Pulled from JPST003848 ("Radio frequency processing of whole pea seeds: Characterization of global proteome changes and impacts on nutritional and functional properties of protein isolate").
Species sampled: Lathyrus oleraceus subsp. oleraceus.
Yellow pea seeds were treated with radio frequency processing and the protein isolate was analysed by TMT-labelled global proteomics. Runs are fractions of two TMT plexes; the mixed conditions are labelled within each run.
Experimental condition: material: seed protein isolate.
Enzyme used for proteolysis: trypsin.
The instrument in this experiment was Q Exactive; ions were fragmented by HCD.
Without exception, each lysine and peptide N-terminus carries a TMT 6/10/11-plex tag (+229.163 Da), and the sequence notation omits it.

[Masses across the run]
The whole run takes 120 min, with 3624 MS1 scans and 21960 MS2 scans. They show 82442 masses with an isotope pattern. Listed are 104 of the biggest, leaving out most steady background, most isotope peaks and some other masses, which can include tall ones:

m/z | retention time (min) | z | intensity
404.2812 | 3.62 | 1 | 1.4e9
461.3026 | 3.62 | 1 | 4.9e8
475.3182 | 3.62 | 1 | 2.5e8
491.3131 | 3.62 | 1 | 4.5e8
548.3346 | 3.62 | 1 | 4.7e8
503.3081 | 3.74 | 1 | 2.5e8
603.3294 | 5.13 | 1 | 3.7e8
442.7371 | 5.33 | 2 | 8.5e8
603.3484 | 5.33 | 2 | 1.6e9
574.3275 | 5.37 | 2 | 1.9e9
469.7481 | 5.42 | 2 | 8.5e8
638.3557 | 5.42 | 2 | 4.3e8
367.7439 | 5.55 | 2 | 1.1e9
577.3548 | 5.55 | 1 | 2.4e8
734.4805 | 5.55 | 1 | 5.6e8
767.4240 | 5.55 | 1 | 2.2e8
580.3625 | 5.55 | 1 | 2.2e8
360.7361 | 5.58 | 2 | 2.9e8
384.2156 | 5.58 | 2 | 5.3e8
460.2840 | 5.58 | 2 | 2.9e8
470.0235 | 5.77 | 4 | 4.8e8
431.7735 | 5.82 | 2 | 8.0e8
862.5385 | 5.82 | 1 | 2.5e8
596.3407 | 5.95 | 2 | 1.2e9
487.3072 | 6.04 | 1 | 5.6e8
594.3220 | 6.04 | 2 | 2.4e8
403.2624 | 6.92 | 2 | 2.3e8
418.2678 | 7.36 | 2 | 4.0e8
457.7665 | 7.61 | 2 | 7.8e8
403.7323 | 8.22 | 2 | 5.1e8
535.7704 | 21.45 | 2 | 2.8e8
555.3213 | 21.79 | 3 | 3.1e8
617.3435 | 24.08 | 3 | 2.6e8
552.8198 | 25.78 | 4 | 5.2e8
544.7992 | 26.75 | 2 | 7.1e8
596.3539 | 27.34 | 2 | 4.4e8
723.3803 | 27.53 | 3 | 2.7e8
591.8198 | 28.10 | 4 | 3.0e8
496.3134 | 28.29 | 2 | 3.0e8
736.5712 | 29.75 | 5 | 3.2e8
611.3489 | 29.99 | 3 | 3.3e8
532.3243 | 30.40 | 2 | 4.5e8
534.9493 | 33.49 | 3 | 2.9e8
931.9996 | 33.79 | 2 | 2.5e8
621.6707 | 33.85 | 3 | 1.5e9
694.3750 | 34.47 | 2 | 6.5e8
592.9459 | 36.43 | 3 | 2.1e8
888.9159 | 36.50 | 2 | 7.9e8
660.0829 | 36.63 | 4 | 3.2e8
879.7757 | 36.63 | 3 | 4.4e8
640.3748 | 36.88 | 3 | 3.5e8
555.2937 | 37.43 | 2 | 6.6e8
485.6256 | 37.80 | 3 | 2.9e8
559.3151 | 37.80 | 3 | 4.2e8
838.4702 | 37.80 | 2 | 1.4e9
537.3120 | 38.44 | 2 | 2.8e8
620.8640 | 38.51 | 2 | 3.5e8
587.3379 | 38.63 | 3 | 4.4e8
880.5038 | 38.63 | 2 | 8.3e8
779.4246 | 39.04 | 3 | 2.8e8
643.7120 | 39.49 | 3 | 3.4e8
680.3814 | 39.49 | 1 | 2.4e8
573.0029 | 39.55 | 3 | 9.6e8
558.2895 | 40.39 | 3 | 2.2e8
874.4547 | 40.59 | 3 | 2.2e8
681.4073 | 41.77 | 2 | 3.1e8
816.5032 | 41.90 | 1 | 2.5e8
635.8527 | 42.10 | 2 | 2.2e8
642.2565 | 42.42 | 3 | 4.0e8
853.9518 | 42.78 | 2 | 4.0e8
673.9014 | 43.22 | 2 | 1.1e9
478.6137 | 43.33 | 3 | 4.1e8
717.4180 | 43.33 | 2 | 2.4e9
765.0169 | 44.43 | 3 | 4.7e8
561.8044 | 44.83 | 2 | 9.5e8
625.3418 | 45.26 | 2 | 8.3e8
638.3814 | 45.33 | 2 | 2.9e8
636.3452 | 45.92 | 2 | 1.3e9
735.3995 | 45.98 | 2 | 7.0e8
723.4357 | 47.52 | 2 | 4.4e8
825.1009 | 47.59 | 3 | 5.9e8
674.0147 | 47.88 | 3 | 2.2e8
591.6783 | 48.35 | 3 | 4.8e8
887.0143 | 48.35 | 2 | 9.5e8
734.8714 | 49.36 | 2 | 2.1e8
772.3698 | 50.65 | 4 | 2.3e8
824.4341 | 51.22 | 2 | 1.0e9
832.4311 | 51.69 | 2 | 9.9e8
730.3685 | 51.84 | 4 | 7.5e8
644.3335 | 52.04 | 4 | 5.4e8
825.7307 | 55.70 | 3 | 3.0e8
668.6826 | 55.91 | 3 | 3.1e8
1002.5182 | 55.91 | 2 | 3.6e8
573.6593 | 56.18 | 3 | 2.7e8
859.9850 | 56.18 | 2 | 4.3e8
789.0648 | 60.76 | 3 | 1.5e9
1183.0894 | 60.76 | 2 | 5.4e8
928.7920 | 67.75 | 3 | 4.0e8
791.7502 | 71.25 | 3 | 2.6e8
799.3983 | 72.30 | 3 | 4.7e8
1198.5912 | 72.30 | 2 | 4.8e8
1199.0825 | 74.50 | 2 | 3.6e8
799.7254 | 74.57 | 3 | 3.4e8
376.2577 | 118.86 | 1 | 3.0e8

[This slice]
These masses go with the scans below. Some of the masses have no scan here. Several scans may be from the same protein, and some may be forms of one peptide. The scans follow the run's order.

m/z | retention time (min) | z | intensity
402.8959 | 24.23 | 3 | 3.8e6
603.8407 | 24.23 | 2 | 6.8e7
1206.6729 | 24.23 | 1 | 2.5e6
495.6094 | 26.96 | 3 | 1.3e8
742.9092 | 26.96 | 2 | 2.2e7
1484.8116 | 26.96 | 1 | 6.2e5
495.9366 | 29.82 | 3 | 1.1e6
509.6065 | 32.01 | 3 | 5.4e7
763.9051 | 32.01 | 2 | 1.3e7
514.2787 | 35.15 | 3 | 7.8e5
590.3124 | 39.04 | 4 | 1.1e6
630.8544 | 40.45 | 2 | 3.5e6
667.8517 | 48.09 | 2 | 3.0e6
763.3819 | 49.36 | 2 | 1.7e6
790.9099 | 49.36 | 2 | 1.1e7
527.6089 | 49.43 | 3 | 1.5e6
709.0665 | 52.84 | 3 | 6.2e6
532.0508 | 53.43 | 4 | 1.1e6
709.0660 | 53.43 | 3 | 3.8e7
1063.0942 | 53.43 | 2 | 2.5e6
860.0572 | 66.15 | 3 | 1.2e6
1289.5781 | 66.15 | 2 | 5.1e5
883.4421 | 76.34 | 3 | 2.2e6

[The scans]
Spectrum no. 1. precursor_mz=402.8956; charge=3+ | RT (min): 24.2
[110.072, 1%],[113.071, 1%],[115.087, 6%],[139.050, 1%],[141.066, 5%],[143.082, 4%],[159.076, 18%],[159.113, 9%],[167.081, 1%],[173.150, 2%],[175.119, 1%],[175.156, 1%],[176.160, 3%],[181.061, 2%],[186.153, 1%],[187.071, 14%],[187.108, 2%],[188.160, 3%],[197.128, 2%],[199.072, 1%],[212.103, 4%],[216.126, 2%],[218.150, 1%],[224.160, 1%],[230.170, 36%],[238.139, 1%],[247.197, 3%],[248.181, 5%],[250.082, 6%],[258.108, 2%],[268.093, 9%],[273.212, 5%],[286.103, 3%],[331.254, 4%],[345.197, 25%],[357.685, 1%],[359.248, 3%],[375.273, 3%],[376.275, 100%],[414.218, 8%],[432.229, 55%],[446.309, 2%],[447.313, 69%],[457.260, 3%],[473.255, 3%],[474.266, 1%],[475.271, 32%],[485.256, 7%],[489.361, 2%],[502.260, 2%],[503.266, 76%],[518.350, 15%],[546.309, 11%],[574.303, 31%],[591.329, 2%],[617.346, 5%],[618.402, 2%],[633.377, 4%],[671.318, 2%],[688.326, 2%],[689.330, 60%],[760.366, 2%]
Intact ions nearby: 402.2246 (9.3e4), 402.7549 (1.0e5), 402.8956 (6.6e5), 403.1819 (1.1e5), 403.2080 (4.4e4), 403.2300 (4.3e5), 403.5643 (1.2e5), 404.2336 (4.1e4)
Candidate: DSAADAAK, near certain
From: Late embryogenesis abundant protein ECP63-like domain-containing protein (KIW84_031478, A0A9D4XRX4)
Peak annotations: 115.087 int. AA-CO, 141.066 int. SA-H2O, 143.082 int. AA, 159.076 int. SA, 187.071 int. AD, 224.160 y2++, 230.170 tag ion, 258.108 int. AAD, 345.197 b1, 359.248 y1-NH3, 376.275 y1, 414.218 b2-H2O, 432.229 b2, 447.313 y2, 475.271 a3, 485.256 b3-H2O, 503.266 b3, 518.350 y3, 546.309 a4, 574.303 b4, 633.377 y4, 671.318 b5-H2O, 689.330 b5, 760.366 b6

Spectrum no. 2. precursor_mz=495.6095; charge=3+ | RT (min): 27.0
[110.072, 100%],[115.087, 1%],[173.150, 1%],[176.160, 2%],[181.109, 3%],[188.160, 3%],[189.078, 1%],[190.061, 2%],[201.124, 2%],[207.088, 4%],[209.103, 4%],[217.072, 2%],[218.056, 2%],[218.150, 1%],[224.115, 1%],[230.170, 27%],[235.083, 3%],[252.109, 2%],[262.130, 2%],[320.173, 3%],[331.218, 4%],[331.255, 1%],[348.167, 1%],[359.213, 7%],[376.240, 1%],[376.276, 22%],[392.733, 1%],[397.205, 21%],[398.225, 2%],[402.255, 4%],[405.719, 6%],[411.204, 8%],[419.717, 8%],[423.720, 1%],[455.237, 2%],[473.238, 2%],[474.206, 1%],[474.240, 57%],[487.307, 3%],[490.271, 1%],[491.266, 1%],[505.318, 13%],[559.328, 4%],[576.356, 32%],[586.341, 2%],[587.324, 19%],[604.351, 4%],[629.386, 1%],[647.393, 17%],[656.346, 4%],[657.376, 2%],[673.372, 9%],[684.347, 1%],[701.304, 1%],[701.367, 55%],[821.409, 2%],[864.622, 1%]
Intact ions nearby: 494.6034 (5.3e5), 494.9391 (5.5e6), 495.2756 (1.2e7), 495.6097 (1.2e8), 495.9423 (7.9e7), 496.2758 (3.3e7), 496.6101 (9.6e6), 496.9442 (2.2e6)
Candidate: EDINHAAEK, near certain
From: Late embryogenesis abundant protein ECP63-like domain-containing protein (KIW84_031478, A0A9D4XRX4)
Peak annotations: 110.072 imm(H), 181.109 int. HA-CO, 209.103 int. HA, 224.115 int. NH-CO, 230.170 tag ion, 252.109 int. NH, 331.218 a1, 359.213 b1, 376.276 y1, 392.733 y5++, 411.204 b5-NH3++, 419.717 b5++, 455.237 b6++, 474.240 b2, 487.307 y2-H2O, 505.318 y2, 559.328 a3, 576.356 y3, 587.324 b3, 629.386 y4-H2O, 647.393 y4, 673.372 a4, 684.347 b4-NH3, 701.367 b4

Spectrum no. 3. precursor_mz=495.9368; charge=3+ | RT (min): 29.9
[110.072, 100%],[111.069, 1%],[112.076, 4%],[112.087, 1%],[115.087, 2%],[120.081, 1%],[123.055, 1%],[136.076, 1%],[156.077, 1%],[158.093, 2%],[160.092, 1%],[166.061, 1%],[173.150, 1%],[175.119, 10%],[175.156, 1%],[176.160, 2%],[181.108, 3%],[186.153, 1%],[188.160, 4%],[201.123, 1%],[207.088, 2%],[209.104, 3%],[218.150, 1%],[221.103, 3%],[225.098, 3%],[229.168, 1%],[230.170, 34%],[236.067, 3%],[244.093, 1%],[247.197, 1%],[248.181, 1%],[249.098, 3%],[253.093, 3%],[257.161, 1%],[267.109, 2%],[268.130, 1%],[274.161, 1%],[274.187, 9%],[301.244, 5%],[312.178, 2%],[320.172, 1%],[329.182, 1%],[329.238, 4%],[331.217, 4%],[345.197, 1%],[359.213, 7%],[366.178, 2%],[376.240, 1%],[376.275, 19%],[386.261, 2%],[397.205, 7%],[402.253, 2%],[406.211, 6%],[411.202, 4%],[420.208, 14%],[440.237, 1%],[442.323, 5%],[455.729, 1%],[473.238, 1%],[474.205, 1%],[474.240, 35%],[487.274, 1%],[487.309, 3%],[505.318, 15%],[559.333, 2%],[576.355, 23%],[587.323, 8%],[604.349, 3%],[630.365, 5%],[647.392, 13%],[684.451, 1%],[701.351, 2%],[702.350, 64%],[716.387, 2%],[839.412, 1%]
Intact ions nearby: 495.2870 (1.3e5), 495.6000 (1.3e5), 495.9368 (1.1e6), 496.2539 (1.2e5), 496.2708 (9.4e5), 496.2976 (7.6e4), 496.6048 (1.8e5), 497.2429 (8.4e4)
Against scan 2, this peptide measures about 0.98 Da heavier. Recurring here: that scan's b1, b2, b3, y1, y2, y3 and y4. Moved by the same mass, divided by the ion's charge: scan 2's b4 to 702.350, b5++ to 420.208, b6++ to 455.729.
Candidate: EDIN(+0.98)HAAEK, near certain
From: Late embryogenesis abundant protein ECP63-like domain-containing protein (KIW84_031478, A0A9D4XRX4)
Peak annotations: 110.072 imm(H), 181.108 int. HA-CO, 209.104 int. HA, 225.098 int. N(+0.98)H-CO, 230.170 tag ion, 253.093 int. N(+0.98)H, 331.217 a1, 359.213 b1, 366.178 int. IN(+0.98)H, 376.275 y1, 411.202 b5-H2O++, 420.208 b5++, 455.729 b6++, 474.240 b2, 487.309 y2-H2O, 505.318 y2, 559.333 a3, 576.355 y3, 587.323 b3, 630.365 y4-NH3, 647.392 y4, 702.350 b4, 839.412 b5

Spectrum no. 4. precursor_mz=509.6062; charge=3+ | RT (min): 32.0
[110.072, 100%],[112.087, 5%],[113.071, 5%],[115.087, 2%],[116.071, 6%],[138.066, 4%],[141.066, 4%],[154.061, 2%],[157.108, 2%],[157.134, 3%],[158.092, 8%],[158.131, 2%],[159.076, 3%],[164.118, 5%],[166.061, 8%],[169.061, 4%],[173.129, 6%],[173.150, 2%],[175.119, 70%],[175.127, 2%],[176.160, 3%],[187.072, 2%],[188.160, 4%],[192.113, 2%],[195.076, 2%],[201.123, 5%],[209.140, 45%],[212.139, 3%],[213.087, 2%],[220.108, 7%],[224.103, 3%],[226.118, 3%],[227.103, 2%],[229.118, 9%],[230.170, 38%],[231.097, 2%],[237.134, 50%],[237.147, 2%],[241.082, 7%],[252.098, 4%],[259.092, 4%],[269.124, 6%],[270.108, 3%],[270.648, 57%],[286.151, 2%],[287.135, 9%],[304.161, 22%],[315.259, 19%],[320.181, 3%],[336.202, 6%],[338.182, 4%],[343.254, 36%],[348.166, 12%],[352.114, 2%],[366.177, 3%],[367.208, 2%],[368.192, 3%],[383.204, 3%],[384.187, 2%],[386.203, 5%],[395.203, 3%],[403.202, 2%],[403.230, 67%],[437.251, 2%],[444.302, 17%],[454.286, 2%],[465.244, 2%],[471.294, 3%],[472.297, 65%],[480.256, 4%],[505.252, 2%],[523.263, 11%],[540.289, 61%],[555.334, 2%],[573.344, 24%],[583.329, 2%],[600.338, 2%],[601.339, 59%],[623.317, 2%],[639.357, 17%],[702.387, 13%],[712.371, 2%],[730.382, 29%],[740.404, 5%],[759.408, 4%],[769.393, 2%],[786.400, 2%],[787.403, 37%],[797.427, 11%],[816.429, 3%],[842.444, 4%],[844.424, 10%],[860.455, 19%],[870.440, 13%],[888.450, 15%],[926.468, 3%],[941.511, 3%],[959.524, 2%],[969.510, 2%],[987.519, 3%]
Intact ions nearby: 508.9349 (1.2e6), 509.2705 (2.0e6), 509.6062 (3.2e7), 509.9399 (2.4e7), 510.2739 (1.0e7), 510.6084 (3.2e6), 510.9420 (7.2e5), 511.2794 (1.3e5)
Candidate: LEEEGTVHVER, near certain
From: Late embryogenesis abundant protein ECP63-like domain-containing protein (KIW84_031478, A0A9D4XRX4)
Peak annotations: 110.072 imm(H), 112.087 imm(R-NH3), 141.066 int. GT-H2O, 157.108 y1-H2O, 158.092 y1-NH3, 159.076 int. GT, 169.061 int. EG-H2O, 173.129 int. TV-CO, 175.119 y1, 187.072 int. EG, 201.123 int. TV, 209.140 int. VH-CO, 229.118 int. VE, 230.170 tag ion, 231.097 int. EE-CO, 237.134 int. VH, 241.082 int. EE-H2O, 259.092 int. EE, 270.648 y4++, 286.151 y2-H2O, 287.135 y2-NH3, 304.161 y2, 315.259 a1, 320.181 y5++, 336.202 int. VHV, 338.182 int. TVH, 343.254 b1, 348.166 int. HVE-H2O, 366.177 int. HVE, 386.203 y3-NH3, 395.203 int. GTVH, 403.230 y3, 437.251 int. TVHV, 444.302 a2, 454.286 b2-H2O, 465.244 int. VHVE, 472.297 b2, 523.263 y4-NH3, 540.289 y4, 573.344 a3, 583.329 b3-H2O, 601.339 b3, 639.357 y5, 702.387 a4, 712.371 b4-H2O, 730.382 b4, 740.404 y6, 759.408 a5, 769.393 b5-H2O, 787.403 b5, 797.427 y7, 860.455 a6, 870.440 b6-H2O, 888.450 b6, 926.468 y8, 959.524 a7, 969.510 b7-H2O, 987.519 b7

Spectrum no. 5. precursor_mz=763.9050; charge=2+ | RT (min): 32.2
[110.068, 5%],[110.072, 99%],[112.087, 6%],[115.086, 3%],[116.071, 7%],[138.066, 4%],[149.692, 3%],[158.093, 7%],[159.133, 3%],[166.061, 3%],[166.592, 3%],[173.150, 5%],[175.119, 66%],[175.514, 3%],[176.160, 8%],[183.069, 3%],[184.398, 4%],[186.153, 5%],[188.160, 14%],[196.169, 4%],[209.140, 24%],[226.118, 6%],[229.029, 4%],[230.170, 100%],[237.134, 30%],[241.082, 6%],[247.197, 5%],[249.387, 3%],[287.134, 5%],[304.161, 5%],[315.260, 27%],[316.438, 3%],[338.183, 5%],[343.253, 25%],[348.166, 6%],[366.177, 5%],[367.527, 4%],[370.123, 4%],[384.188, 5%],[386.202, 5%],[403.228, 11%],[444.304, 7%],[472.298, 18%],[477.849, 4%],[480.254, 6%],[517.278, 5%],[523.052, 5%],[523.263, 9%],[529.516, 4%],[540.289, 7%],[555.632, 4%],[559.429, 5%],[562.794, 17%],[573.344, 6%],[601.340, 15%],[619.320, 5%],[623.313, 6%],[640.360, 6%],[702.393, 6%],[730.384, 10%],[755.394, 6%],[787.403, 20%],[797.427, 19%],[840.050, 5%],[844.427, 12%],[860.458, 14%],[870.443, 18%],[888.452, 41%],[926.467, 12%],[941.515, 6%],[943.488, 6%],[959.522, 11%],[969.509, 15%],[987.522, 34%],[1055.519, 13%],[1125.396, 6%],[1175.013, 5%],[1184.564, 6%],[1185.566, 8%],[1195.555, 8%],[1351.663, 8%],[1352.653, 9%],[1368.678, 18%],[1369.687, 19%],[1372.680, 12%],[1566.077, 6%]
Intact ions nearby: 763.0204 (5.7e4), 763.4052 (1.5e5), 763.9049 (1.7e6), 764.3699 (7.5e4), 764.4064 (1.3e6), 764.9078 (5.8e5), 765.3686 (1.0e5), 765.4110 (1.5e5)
Same neutral mass as scan 4, in a different charge state and at about the same time. Recurring here: scan 4's b6, b7, y1, y2, y3, y4, y7 and y8.
Candidate: LEEEGTVHVER, near certain
From: Late embryogenesis abundant protein ECP63-like domain-containing protein (KIW84_031478, A0A9D4XRX4)
Peak annotations: 110.072 imm(H), 112.087 imm(R-NH3), 158.093 y1-NH3, 175.119 y1, 209.140 int. VH-CO, 230.170 tag ion, 237.134 int. VH, 287.134 y2-NH3, 304.161 y2, 315.260 a1, 338.183 int. TVH, 343.253 b1, 348.166 int. HVE-H2O, 366.177 int. HVE, 386.202 y3-NH3, 403.228 y3, 444.304 a2, 472.298 b2, 523.263 y4-NH3, 540.289 y4, 562.794 b8++, 573.344 a3, 601.340 b3, 730.384 b4, 755.394 p-NH3++, 787.403 b5, 797.427 y7, 860.458 a6, 870.443 b6-H2O, 888.452 b6, 926.467 y8, 959.522 a7, 969.509 b7-H2O, 987.522 b7, 1055.519 y9, 1184.564 y10, 1185.566 y10 M+1

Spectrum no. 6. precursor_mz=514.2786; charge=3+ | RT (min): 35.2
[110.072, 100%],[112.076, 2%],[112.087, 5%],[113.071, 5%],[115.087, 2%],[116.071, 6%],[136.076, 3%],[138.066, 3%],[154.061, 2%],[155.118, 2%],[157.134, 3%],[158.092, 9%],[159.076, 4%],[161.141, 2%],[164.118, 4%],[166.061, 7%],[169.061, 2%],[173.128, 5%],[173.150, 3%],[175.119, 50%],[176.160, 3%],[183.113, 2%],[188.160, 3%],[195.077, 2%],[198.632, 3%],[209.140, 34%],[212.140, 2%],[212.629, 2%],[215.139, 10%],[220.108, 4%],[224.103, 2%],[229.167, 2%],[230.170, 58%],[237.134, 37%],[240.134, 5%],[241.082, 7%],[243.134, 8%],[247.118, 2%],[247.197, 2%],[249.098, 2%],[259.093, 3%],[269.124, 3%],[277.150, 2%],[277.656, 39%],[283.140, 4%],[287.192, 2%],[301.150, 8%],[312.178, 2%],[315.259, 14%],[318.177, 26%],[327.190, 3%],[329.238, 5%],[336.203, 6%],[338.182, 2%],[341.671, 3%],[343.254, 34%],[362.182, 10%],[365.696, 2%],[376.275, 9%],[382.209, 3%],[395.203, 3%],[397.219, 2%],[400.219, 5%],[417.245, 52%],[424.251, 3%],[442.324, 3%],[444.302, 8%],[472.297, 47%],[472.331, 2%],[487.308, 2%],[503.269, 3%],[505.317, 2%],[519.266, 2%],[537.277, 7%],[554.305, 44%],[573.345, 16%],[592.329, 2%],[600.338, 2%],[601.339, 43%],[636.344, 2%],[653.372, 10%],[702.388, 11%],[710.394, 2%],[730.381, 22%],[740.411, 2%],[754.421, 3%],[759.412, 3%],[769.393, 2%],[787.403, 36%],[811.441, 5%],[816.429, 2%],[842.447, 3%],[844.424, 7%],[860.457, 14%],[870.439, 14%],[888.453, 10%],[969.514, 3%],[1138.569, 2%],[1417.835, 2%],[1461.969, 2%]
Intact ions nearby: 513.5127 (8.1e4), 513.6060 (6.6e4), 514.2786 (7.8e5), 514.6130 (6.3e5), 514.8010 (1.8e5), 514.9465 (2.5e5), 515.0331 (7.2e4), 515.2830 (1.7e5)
Against scan 4, the neutral mass is about 14.02 Da heavier. The peaks in common include scan 4's b1, b2, b3, b4, b5, b6 and y1. Shifted by that mass, divided by the ion's charge: scan 4's y2 to 318.177, y3 to 417.245, y4 to 554.305, y4++ to 277.656, y5 to 653.372.
Candidate: LEEEGTVHVE(+14.02)R, very likely
From: Late embryogenesis abundant protein ECP63-like domain-containing protein (KIW84_031478, A0A9D4XRX4)
Peak annotations: 110.072 imm(H), 112.087 imm(R-NH3), 158.092 y1-NH3, 159.076 int. GT, 175.119 y1, 209.140 int. VH-CO, 215.139 int. VE(+14.02)-CO, 230.170 tag ion, 237.134 int. VH, 241.082 int. EE-H2O, 243.134 int. VE(+14.02), 259.093 int. EE, 277.656 y4++, 301.150 y2-NH3, 315.259 a1, 318.177 y2, 327.190 y5++, 336.203 int. VHV, 338.182 int. TVH, 343.254 b1, 395.203 int. GTVH, 397.219 y7-H2O++, 400.219 y3-NH3, 417.245 y3, 444.302 a2, 472.297 b2, 537.277 y4-NH3, 554.305 y4, 573.345 a3, 601.339 b3, 636.344 y5-NH3, 653.372 y5, 702.388 a4, 730.381 b4, 754.421 y6, 759.412 a5, 769.393 b5-H2O, 787.403 b5, 811.441 y7, 860.457 a6, 870.439 b6-H2O, 888.453 b6, 969.514 b7-H2O

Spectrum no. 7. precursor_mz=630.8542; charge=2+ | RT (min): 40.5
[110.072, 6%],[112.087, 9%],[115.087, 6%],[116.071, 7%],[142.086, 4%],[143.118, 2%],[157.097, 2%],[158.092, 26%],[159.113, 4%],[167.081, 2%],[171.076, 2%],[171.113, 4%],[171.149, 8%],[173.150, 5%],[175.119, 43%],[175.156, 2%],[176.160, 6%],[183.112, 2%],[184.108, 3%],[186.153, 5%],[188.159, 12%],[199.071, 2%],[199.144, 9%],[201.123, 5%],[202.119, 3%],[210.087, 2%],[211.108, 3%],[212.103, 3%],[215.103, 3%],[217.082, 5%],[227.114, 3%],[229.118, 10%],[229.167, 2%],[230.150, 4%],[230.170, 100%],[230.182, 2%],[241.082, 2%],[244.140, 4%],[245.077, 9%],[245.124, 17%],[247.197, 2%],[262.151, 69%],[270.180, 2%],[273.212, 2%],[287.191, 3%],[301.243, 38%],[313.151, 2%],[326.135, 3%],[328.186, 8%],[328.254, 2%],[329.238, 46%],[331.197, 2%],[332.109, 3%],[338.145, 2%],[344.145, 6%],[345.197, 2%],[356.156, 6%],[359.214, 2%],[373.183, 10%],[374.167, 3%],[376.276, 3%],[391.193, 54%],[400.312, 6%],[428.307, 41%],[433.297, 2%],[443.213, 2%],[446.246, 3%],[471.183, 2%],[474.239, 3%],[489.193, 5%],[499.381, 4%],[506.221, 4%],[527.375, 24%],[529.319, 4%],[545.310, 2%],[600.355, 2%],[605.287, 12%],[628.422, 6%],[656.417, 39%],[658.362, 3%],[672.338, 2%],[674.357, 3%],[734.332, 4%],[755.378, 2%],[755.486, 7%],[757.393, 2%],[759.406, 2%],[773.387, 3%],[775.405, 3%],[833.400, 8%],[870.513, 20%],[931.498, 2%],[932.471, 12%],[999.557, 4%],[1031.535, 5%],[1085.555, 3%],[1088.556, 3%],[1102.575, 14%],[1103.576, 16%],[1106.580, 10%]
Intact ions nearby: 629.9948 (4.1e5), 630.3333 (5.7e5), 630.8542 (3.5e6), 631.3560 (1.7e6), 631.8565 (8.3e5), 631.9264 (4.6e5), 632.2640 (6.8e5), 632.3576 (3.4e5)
Candidate: VVVEVDESR, near certain
From: Late embryogenesis abundant protein ECP63-like domain-containing protein (KIW84_031478, A0A9D4XRX4)
Peak annotations: 112.087 imm(R-NH3), 158.092 y1-NH3, 171.149 int. VV-CO, 175.119 y1, 199.071 int. ES-H2O, 199.144 int. VV, 201.123 int. VE-CO, 211.108 int. VE-H2O, 215.103 int. VD, 217.082 int. ES, 229.118 int. VE, 230.170 tag ion, 244.140 y2-H2O, 245.077 int. DE, 245.124 y2-NH3, 262.151 y2, 301.243 a1, 326.135 int. EVD-H2O, 328.186 int. VVE, 329.238 b1, 332.109 int. DES, 344.145 int. EVD, 373.183 y3-H2O, 374.167 y3-NH3, 391.193 y3, 400.312 a2, 428.307 b2, 443.213 int. VEVD, 489.193 y4-NH3, 499.381 a3, 506.221 y4, 527.375 b3, 605.287 y5, 628.422 a4, 656.417 b4, 734.332 y6, 755.486 b5, 833.400 y7, 870.513 b6, 932.471 y8, 999.557 b7

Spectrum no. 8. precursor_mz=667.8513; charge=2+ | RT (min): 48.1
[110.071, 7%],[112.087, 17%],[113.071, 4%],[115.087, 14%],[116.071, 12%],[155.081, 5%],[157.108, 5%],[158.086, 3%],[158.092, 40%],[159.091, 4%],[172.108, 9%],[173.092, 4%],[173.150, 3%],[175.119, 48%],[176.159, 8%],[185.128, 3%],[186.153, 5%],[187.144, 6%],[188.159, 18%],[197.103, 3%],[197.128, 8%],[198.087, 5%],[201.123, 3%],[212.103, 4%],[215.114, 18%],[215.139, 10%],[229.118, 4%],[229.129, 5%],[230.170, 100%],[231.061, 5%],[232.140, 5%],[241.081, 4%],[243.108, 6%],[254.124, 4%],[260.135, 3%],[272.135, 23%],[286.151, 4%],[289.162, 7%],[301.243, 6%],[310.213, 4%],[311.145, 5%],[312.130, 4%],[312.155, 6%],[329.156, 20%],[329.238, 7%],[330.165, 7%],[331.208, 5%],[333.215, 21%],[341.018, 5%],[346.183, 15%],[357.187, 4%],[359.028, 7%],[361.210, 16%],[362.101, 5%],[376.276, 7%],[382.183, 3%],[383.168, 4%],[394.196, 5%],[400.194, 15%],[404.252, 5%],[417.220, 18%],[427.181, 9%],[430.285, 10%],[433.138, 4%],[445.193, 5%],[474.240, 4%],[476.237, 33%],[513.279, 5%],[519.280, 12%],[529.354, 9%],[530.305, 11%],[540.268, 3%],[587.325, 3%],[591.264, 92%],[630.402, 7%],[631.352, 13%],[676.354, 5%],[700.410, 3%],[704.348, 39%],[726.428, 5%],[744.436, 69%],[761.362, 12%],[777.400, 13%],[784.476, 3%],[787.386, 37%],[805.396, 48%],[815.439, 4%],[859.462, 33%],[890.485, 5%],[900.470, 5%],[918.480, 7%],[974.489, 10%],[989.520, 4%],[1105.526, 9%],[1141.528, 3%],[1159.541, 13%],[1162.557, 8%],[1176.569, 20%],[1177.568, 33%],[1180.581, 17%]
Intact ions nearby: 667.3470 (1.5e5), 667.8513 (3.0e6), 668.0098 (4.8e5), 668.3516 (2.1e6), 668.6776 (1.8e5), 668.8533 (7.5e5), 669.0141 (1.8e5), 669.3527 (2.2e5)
Candidate: MDDLTIAGGGR, near certain
From: Late embryogenesis abundant protein ECP63-like domain-containing protein (KIW84_031478, A0A9D4XRX4)
Peak annotations: 112.087 imm(R-NH3), 157.108 y1-H2O, 158.092 y1-NH3, 175.119 y1, 185.128 int. IA, 187.144 int. LT-CO, 197.128 int. LT-H2O, 201.123 int. DL-CO, 215.114 y2-NH3, 215.139 int. LT, 229.118 int. DL, 230.170 tag ion, 231.061 int. DD, 232.140 y2, 243.108 int. AGGG, 272.135 y3-NH3, 289.162 y3, 312.155 int. DLT-H2O, 329.156 y4-NH3, 330.165 int. DLT, 333.215 a1, 346.183 y4, 361.210 b1, 400.194 y5-NH3, 417.220 y5, 445.193 int. DDLT, 476.237 b2, 513.279 y6-NH3, 530.305 y6, 591.264 b3, 631.352 y7, 676.354 a4, 704.348 b4, 726.428 y8-H2O, 744.436 y8, 777.400 a5, 787.386 b5-H2O, 805.396 b5, 859.462 y9, 890.485 a6, 900.470 b6-H2O, 918.480 b6, 974.489 y10, 989.520 b7

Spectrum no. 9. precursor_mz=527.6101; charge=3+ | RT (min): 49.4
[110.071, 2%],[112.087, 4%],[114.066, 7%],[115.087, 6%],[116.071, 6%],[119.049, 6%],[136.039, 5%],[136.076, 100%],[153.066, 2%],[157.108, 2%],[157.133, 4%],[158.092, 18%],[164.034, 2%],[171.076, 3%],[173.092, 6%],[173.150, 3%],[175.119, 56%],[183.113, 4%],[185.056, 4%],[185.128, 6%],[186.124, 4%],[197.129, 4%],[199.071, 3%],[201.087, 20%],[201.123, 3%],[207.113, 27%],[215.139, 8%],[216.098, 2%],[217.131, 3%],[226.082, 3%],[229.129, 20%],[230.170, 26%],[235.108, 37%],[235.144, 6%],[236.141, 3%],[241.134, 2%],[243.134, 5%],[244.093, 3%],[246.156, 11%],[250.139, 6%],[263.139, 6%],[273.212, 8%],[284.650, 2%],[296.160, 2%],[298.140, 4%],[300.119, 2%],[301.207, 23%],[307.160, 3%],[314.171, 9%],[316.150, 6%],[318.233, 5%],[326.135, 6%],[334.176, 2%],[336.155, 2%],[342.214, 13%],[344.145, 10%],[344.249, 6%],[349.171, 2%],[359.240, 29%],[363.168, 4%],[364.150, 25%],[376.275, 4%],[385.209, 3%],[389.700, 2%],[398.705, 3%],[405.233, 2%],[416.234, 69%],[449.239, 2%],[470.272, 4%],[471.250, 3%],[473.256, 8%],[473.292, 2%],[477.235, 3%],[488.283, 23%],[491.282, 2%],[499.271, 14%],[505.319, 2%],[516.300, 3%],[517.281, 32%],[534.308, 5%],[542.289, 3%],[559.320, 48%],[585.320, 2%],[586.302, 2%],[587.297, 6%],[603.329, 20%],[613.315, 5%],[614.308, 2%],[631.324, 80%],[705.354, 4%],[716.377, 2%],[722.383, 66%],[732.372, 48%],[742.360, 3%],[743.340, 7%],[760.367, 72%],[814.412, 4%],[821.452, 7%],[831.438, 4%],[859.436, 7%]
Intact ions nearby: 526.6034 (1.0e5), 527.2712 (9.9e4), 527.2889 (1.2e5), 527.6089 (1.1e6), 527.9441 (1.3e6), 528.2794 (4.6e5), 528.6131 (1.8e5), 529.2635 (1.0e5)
Candidate: ADTNEVYAELAR, near certain
From: Alpha-galactosidase (KIW84_033899, A0A9D4XZU2)
Peak annotations: 112.087 imm(R-NH3), 136.076 imm(Y), 157.108 y1-H2O, 157.133 int. LA-CO, 158.092 y1-NH3, 173.092 int. AE-CO, 175.119 y1, 185.128 int. LA, 201.087 int. AE, 207.113 int. YA-CO, 215.139 int. EL-CO, 216.098 int. TN, 226.082 int. NE-H2O, 229.129 y2-NH3, 230.170 tag ion, 235.108 int. YA, 235.144 int. VY-CO, 243.134 int. EL, 244.093 int. NE, 246.156 y2, 263.139 int. VY, 273.212 a1, 296.160 int. AEL-H2O, 301.207 b1, 314.171 int. AEL, 334.176 int. VYA, 342.214 y3-NH3, 359.240 y3, 364.150 int. YAE, 385.209 int. AELA, 416.234 b2, 470.272 y4-H2O, 477.235 int. YAEL, 488.283 y4, 499.271 b3-H2O, 517.281 b3, 542.289 y5-NH3, 559.320 y5, 603.329 a4, 613.315 b4-H2O, 631.324 b4, 705.354 y6-NH3, 722.383 y6, 732.372 a5, 742.360 b5-H2O, 743.340 b5-NH3, 760.367 b5, 821.452 y7, 831.438 a6, 859.436 b6

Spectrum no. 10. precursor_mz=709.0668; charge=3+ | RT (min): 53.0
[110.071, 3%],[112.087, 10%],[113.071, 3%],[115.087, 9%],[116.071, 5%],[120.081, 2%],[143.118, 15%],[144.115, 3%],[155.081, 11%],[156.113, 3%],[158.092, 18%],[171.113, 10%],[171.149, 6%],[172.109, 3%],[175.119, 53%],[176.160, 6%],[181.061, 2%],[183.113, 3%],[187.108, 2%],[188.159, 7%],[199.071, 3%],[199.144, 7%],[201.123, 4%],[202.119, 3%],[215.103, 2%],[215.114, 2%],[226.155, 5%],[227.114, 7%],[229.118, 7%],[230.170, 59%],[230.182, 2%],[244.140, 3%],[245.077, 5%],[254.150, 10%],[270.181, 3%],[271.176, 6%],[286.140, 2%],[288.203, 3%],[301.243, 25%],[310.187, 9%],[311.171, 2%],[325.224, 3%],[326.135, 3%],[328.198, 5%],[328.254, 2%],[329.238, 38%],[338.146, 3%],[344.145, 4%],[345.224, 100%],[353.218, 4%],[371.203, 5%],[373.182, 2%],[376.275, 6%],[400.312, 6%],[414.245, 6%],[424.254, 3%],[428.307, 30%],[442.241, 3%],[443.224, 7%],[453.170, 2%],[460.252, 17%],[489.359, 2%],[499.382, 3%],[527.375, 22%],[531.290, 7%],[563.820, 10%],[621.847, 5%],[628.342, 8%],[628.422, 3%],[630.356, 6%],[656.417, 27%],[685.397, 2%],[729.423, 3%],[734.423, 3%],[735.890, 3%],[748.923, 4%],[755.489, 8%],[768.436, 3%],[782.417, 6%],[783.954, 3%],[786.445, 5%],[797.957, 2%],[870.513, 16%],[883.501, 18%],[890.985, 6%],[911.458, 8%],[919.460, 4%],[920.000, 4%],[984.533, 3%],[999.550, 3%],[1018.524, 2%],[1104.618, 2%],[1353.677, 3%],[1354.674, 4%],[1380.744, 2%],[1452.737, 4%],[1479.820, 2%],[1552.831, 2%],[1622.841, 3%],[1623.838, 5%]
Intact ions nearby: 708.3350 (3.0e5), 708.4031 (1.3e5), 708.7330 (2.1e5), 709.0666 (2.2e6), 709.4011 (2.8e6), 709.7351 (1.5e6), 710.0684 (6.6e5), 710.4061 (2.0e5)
Compared with scan 7, the neutral mass is about 864.48 Da heavier. Recurring here: that scan's b1, b2, b3, b4, b5, b6, b7 and y1.
Candidate: VVVEVDESRPGVVADGLR, near certain
From: Late embryogenesis abundant protein ECP63-like domain-containing protein (KIW84_031478, A0A9D4XRX4)
Peak annotations: 112.087 imm(R-NH3), 143.118 int. VA-CO, 155.081 int. PG, 158.092 y1-NH3, 171.113 int. VA, 171.149 int. VV-CO, 175.119 y1, 187.108 int. VD-CO, 199.144 int. VV, 201.123 int. VE-CO, 215.103 int. VD, 229.118 int. VE, 230.170 tag ion, 244.140 int. SR, 245.077 int. DE, 254.150 int. PGV, 270.181 int. VVA, 271.176 y2-NH3, 286.140 int. VAD, 288.203 y2, 301.243 a1, 326.135 int. EVD-H2O, 328.198 y3-NH3, 329.238 b1, 344.145 int. EVD, 345.224 y3, 353.218 int. PGVV, 373.182 int. ESR, 400.312 a2, 424.254 int. PGVVA, 428.307 b2, 442.241 y4-H2O, 443.224 y4-NH3, 460.252 y4, 499.382 a3, 527.375 b3, 531.290 y5, 563.820 y11++, 621.847 b9++, 628.342 y12++, 628.422 a4, 630.356 y6, 656.417 b4, 729.423 y7, 755.489 b5, 768.436 y8-H2O, 786.445 y8, 797.957 b13++, 870.513 b6, 883.501 y9, 890.985 b15++, 999.550 b7, 1353.677 y13-NH3, 1354.674 y13-NH3 M+1, 1452.737 y14-NH3

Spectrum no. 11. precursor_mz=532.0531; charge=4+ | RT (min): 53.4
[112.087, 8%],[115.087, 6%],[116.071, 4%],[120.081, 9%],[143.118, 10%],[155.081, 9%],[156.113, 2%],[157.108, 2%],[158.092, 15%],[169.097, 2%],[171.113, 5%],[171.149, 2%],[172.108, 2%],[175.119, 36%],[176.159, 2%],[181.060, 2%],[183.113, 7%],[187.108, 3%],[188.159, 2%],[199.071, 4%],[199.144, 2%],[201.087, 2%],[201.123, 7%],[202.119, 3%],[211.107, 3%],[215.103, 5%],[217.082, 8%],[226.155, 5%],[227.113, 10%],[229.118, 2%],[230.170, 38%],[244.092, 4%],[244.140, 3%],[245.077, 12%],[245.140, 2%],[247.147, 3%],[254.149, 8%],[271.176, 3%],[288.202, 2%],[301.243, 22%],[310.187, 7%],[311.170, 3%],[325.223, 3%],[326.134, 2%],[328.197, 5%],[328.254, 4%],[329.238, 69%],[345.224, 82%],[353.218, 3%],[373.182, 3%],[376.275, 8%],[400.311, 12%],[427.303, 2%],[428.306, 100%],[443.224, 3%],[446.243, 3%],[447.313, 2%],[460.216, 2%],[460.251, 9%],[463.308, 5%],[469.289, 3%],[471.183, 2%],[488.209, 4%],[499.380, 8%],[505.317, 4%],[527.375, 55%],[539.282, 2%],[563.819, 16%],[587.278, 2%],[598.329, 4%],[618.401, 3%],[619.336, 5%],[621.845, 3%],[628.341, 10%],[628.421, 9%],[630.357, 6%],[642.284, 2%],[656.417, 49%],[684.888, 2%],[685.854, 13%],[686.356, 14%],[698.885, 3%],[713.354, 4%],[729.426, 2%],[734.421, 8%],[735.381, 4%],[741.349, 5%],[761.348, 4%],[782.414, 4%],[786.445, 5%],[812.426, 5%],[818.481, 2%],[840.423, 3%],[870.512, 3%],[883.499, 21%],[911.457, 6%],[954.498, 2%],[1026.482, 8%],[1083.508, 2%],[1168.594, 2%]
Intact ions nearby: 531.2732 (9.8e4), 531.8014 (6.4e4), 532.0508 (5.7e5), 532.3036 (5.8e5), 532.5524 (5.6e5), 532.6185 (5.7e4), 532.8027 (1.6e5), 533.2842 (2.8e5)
Same neutral mass as scan 10, in a different charge state and at about the same time. The peaks in common include that scan's y3, y4, y6, y7, y8, y9, y11++ and y12++.
Candidate: VVVEVDESRPGVVADGLR, near certain
From: Late embryogenesis abundant protein ECP63-like domain-containing protein (KIW84_031478, A0A9D4XRX4)
Peak annotations: 112.087 imm(R-NH3), 143.118 int. VA-CO, 155.081 int. PG, 157.108 y1-H2O, 158.092 y1-NH3, 171.113 int. VA, 171.149 int. VV-CO, 175.119 y1, 187.108 int. VD-CO, 199.071 int. ES-H2O, 199.144 int. VV, 201.123 int. VE-CO, 211.107 int. VE-H2O, 215.103 int. VD, 217.082 int. ES, 229.118 int. VE, 230.170 tag ion, 244.092 int. ADG, 244.140 int. SR, 245.077 int. DE, 254.149 int. PGV, 271.176 y2-NH3, 288.202 y2, 301.243 a1, 328.197 y3-NH3, 329.238 b1, 345.224 y3, 353.218 int. PGVV, 373.182 int. ESR, 400.311 a2, 428.306 b2, 443.224 y4-NH3, 460.251 y4, 488.209 int. DESR, 499.380 a3, 527.375 b3, 539.282 int. PGVVAD, 563.819 y11++, 619.336 y12-H2O++, 621.845 b9++, 628.341 y12++, 628.421 a4, 630.357 y6, 656.417 b4, 685.854 y13++, 686.356 y13++ M+1, 698.885 b11++, 729.426 y7, 735.381 y14++, 786.445 y8, 870.512 b6, 883.499 y9

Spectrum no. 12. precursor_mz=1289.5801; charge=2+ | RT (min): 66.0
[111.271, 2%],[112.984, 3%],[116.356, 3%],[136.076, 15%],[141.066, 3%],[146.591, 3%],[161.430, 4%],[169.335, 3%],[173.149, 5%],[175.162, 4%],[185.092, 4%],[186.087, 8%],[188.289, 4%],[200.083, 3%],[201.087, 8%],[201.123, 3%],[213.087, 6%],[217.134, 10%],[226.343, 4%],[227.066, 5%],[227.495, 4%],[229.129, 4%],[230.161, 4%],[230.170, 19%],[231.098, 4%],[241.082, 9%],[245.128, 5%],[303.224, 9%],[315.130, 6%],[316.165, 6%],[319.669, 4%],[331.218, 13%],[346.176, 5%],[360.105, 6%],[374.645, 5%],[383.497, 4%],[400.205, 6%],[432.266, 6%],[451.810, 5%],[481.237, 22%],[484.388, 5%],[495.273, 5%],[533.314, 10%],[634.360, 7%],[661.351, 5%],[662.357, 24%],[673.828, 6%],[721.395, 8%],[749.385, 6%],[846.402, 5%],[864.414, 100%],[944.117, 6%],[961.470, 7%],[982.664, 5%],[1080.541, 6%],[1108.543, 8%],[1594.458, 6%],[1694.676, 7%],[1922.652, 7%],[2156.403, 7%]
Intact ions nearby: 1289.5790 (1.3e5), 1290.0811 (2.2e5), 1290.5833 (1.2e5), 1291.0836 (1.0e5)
Candidate: TTTESDPFATTAAGGAEEDDLYS, very likely
From: AAA ATPase cdc48 (KIW84_057755, A0A9D5ALG7)
Peak annotations: 136.076 imm(Y), 185.092 int. DP-CO, 186.087 int. AGG, 201.087 int. AE, 213.087 int. DP, 217.134 int. PF-CO, 230.170 tag ion, 231.098 int. TE, 245.128 int. PF, 303.224 a1, 315.130 int. GGAE, 316.165 int. PFA, 331.218 b1, 360.105 int. EDD, 432.266 b2, 533.314 b3, 634.360 a4, 662.357 b4, 721.395 a5, 749.385 b5, 846.402 b6-H2O, 864.414 b6, 961.470 b7, 1080.541 a8, 1108.543 b8

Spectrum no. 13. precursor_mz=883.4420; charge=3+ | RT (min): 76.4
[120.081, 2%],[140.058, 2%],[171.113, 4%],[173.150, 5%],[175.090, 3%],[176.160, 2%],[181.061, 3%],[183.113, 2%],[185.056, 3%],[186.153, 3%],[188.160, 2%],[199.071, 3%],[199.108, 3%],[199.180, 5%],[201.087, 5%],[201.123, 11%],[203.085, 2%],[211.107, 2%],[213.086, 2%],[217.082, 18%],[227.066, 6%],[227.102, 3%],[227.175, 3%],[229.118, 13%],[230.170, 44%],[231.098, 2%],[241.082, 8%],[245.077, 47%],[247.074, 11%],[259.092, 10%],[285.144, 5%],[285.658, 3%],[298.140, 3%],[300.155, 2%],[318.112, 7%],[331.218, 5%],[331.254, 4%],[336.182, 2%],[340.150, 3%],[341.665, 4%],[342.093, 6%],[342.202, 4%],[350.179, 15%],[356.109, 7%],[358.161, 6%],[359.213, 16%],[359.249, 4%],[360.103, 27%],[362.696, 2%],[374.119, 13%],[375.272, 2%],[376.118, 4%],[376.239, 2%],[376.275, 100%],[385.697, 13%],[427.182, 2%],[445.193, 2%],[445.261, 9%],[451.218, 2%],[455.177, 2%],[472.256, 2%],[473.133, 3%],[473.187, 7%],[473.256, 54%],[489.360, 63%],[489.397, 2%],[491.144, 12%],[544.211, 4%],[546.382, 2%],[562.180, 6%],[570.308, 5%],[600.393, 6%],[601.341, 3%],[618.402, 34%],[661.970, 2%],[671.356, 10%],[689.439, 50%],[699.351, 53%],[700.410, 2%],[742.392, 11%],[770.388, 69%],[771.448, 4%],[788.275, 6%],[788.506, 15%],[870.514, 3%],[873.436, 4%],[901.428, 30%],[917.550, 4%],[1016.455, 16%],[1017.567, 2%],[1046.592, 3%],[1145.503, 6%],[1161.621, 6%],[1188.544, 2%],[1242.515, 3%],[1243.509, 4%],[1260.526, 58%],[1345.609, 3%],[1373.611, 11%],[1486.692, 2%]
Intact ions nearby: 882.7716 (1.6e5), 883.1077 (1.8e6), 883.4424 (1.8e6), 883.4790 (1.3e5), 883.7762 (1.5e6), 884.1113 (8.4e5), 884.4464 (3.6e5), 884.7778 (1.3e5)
Candidate: ENPEAMDEDLIDEEVAEIK picked at isotope +1, near certain
From: AAA ATPase cdc48 (KIW84_057755, A0A9D5ALG7)
Peak annotations: 171.113 int. VA, 175.090 int. AM-CO, 199.108 int. PE-CO, 199.180 int. LI-CO, 201.087 int. EA, 201.123 int. DL-CO, 203.085 int. AM, 217.082 int. DE-CO, 227.066 int. DE-H2O, 227.102 int. PE, 227.175 int. LI, 229.118 int. DL, 230.170 tag ion, 231.098 int. EE-CO, 241.082 int. EE-H2O, 245.077 int. DE, 247.074 int. MD, 259.092 int. EE, 298.140 int. PEA, 300.155 int. EVA, 318.112 int. AMD, 331.218 a1, 340.150 int. EDL-H2O, 342.093 int. DED-H2O, 342.202 int. DLI, 356.109 int. DEE-H2O, 358.161 int. EDL, 359.213 b1, 359.249 y1-NH3, 360.103 int. DED, 374.119 int. DEE, 376.118 int. MDE, 376.275 y1, 445.261 a2, 473.187 int. DEDL, 473.256 b2, 489.360 y2, 491.144 int. MDED, 544.211 int. PEAMD, 570.308 b3, 600.393 y3-H2O, 618.402 y3, 671.356 a4, 689.439 y4, 699.351 b4, 742.392 a5, 770.388 b5, 788.506 y5, 873.436 a6, 901.428 b6, 917.550 y6, 1016.455 b7, 1046.592 y7, 1145.503 b8, 1161.621 y8, 1242.515 b9-H2O, 1243.509 b9-NH3, 1260.526 b9, 1345.609 a10, 1373.611 b10, 1486.692 b11

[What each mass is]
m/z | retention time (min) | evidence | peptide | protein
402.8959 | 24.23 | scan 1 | DSAADAAK | Late embryogenesis abundant protein ECP63-like domain-containing protein (A0A9D4XRX4)
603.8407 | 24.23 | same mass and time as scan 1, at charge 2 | DSAADAAK | Late embryogenesis abundant protein ECP63-like domain-containing protein (A0A9D4XRX4)
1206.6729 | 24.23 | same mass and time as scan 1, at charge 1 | DSAADAAK | Late embryogenesis abundant protein ECP63-like domain-containing protein (A0A9D4XRX4)
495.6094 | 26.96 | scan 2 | EDINHAAEK | Late embryogenesis abundant protein ECP63-like domain-containing protein (A0A9D4XRX4)
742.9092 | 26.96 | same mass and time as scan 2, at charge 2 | EDINHAAEK | Late embryogenesis abundant protein ECP63-like domain-containing protein (A0A9D4XRX4)
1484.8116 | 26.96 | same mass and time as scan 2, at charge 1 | EDINHAAEK | Late embryogenesis abundant protein ECP63-like domain-containing protein (A0A9D4XRX4)
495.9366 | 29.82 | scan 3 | EDIN(+0.98)HAAEK | Late embryogenesis abundant protein ECP63-like domain-containing protein (A0A9D4XRX4)
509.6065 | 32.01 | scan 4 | LEEEGTVHVER | Late embryogenesis abundant protein ECP63-like domain-containing protein (A0A9D4XRX4)
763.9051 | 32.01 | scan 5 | LEEEGTVHVER | Late embryogenesis abundant protein ECP63-like domain-containing protein (A0A9D4XRX4)
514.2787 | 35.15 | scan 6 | LEEEGTVHVE(+14.02)R | Late embryogenesis abundant protein ECP63-like domain-containing protein (A0A9D4XRX4)
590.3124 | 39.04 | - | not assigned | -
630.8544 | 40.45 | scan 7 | VVVEVDESR | Late embryogenesis abundant protein ECP63-like domain-containing protein (A0A9D4XRX4)
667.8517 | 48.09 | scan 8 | MDDLTIAGGGR | Late embryogenesis abundant protein ECP63-like domain-containing protein (A0A9D4XRX4)
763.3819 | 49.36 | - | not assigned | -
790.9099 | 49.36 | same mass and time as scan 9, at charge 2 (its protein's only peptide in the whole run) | ADTNEVYAELAR | Alpha-galactosidase (A0A9D4XZU2) (rests on one peptide)
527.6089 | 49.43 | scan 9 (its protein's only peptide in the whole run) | ADTNEVYAELAR | Alpha-galactosidase (A0A9D4XZU2) (rests on one peptide)
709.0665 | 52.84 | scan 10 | VVVEVDESRPGVVADGLR | Late embryogenesis abundant protein ECP63-like domain-containing protein (A0A9D4XRX4)
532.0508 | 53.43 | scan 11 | VVVEVDESRPGVVADGLR | Late embryogenesis abundant protein ECP63-like domain-containing protein (A0A9D4XRX4)
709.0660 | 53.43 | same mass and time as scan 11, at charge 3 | VVVEVDESRPGVVADGLR | Late embryogenesis abundant protein ECP63-like domain-containing protein (A0A9D4XRX4)
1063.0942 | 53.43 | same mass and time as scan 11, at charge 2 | VVVEVDESRPGVVADGLR | Late embryogenesis abundant protein ECP63-like domain-containing protein (A0A9D4XRX4)
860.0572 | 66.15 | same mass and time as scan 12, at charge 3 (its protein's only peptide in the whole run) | TTTESDPFATTAAGGAEEDDLYS | AAA ATPase cdc48 (A0A9D5ALG7) (rests on one peptide)
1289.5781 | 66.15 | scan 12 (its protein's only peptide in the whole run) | TTTESDPFATTAAGGAEEDDLYS | AAA ATPase cdc48 (A0A9D5ALG7) (rests on one peptide)
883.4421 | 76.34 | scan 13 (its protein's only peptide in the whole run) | ENPEAMDEDLIDEEVAEIK picked at isotope +1 | AAA ATPase cdc48 (A0A9D5ALG7) (rests on one peptide)

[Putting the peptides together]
- Scans 1, 2, 3, 4, 5, 6, 7, 8, 10 and 11: 6 peptides of Late embryogenesis abundant protein ECP63-like domain-containing protein (KIW84_031478, A0A9D4XRX4). These scans cover residues 277-285, 324-331, 359-369, 374-391 and 411-421 of its 426 residues.
- Scans 12 and 13: 2 peptides of AAA ATPase cdc48 (KIW84_057755, A0A9D5ALG7). These scans cover residues 386-404 and 453-475 of its 475 residues.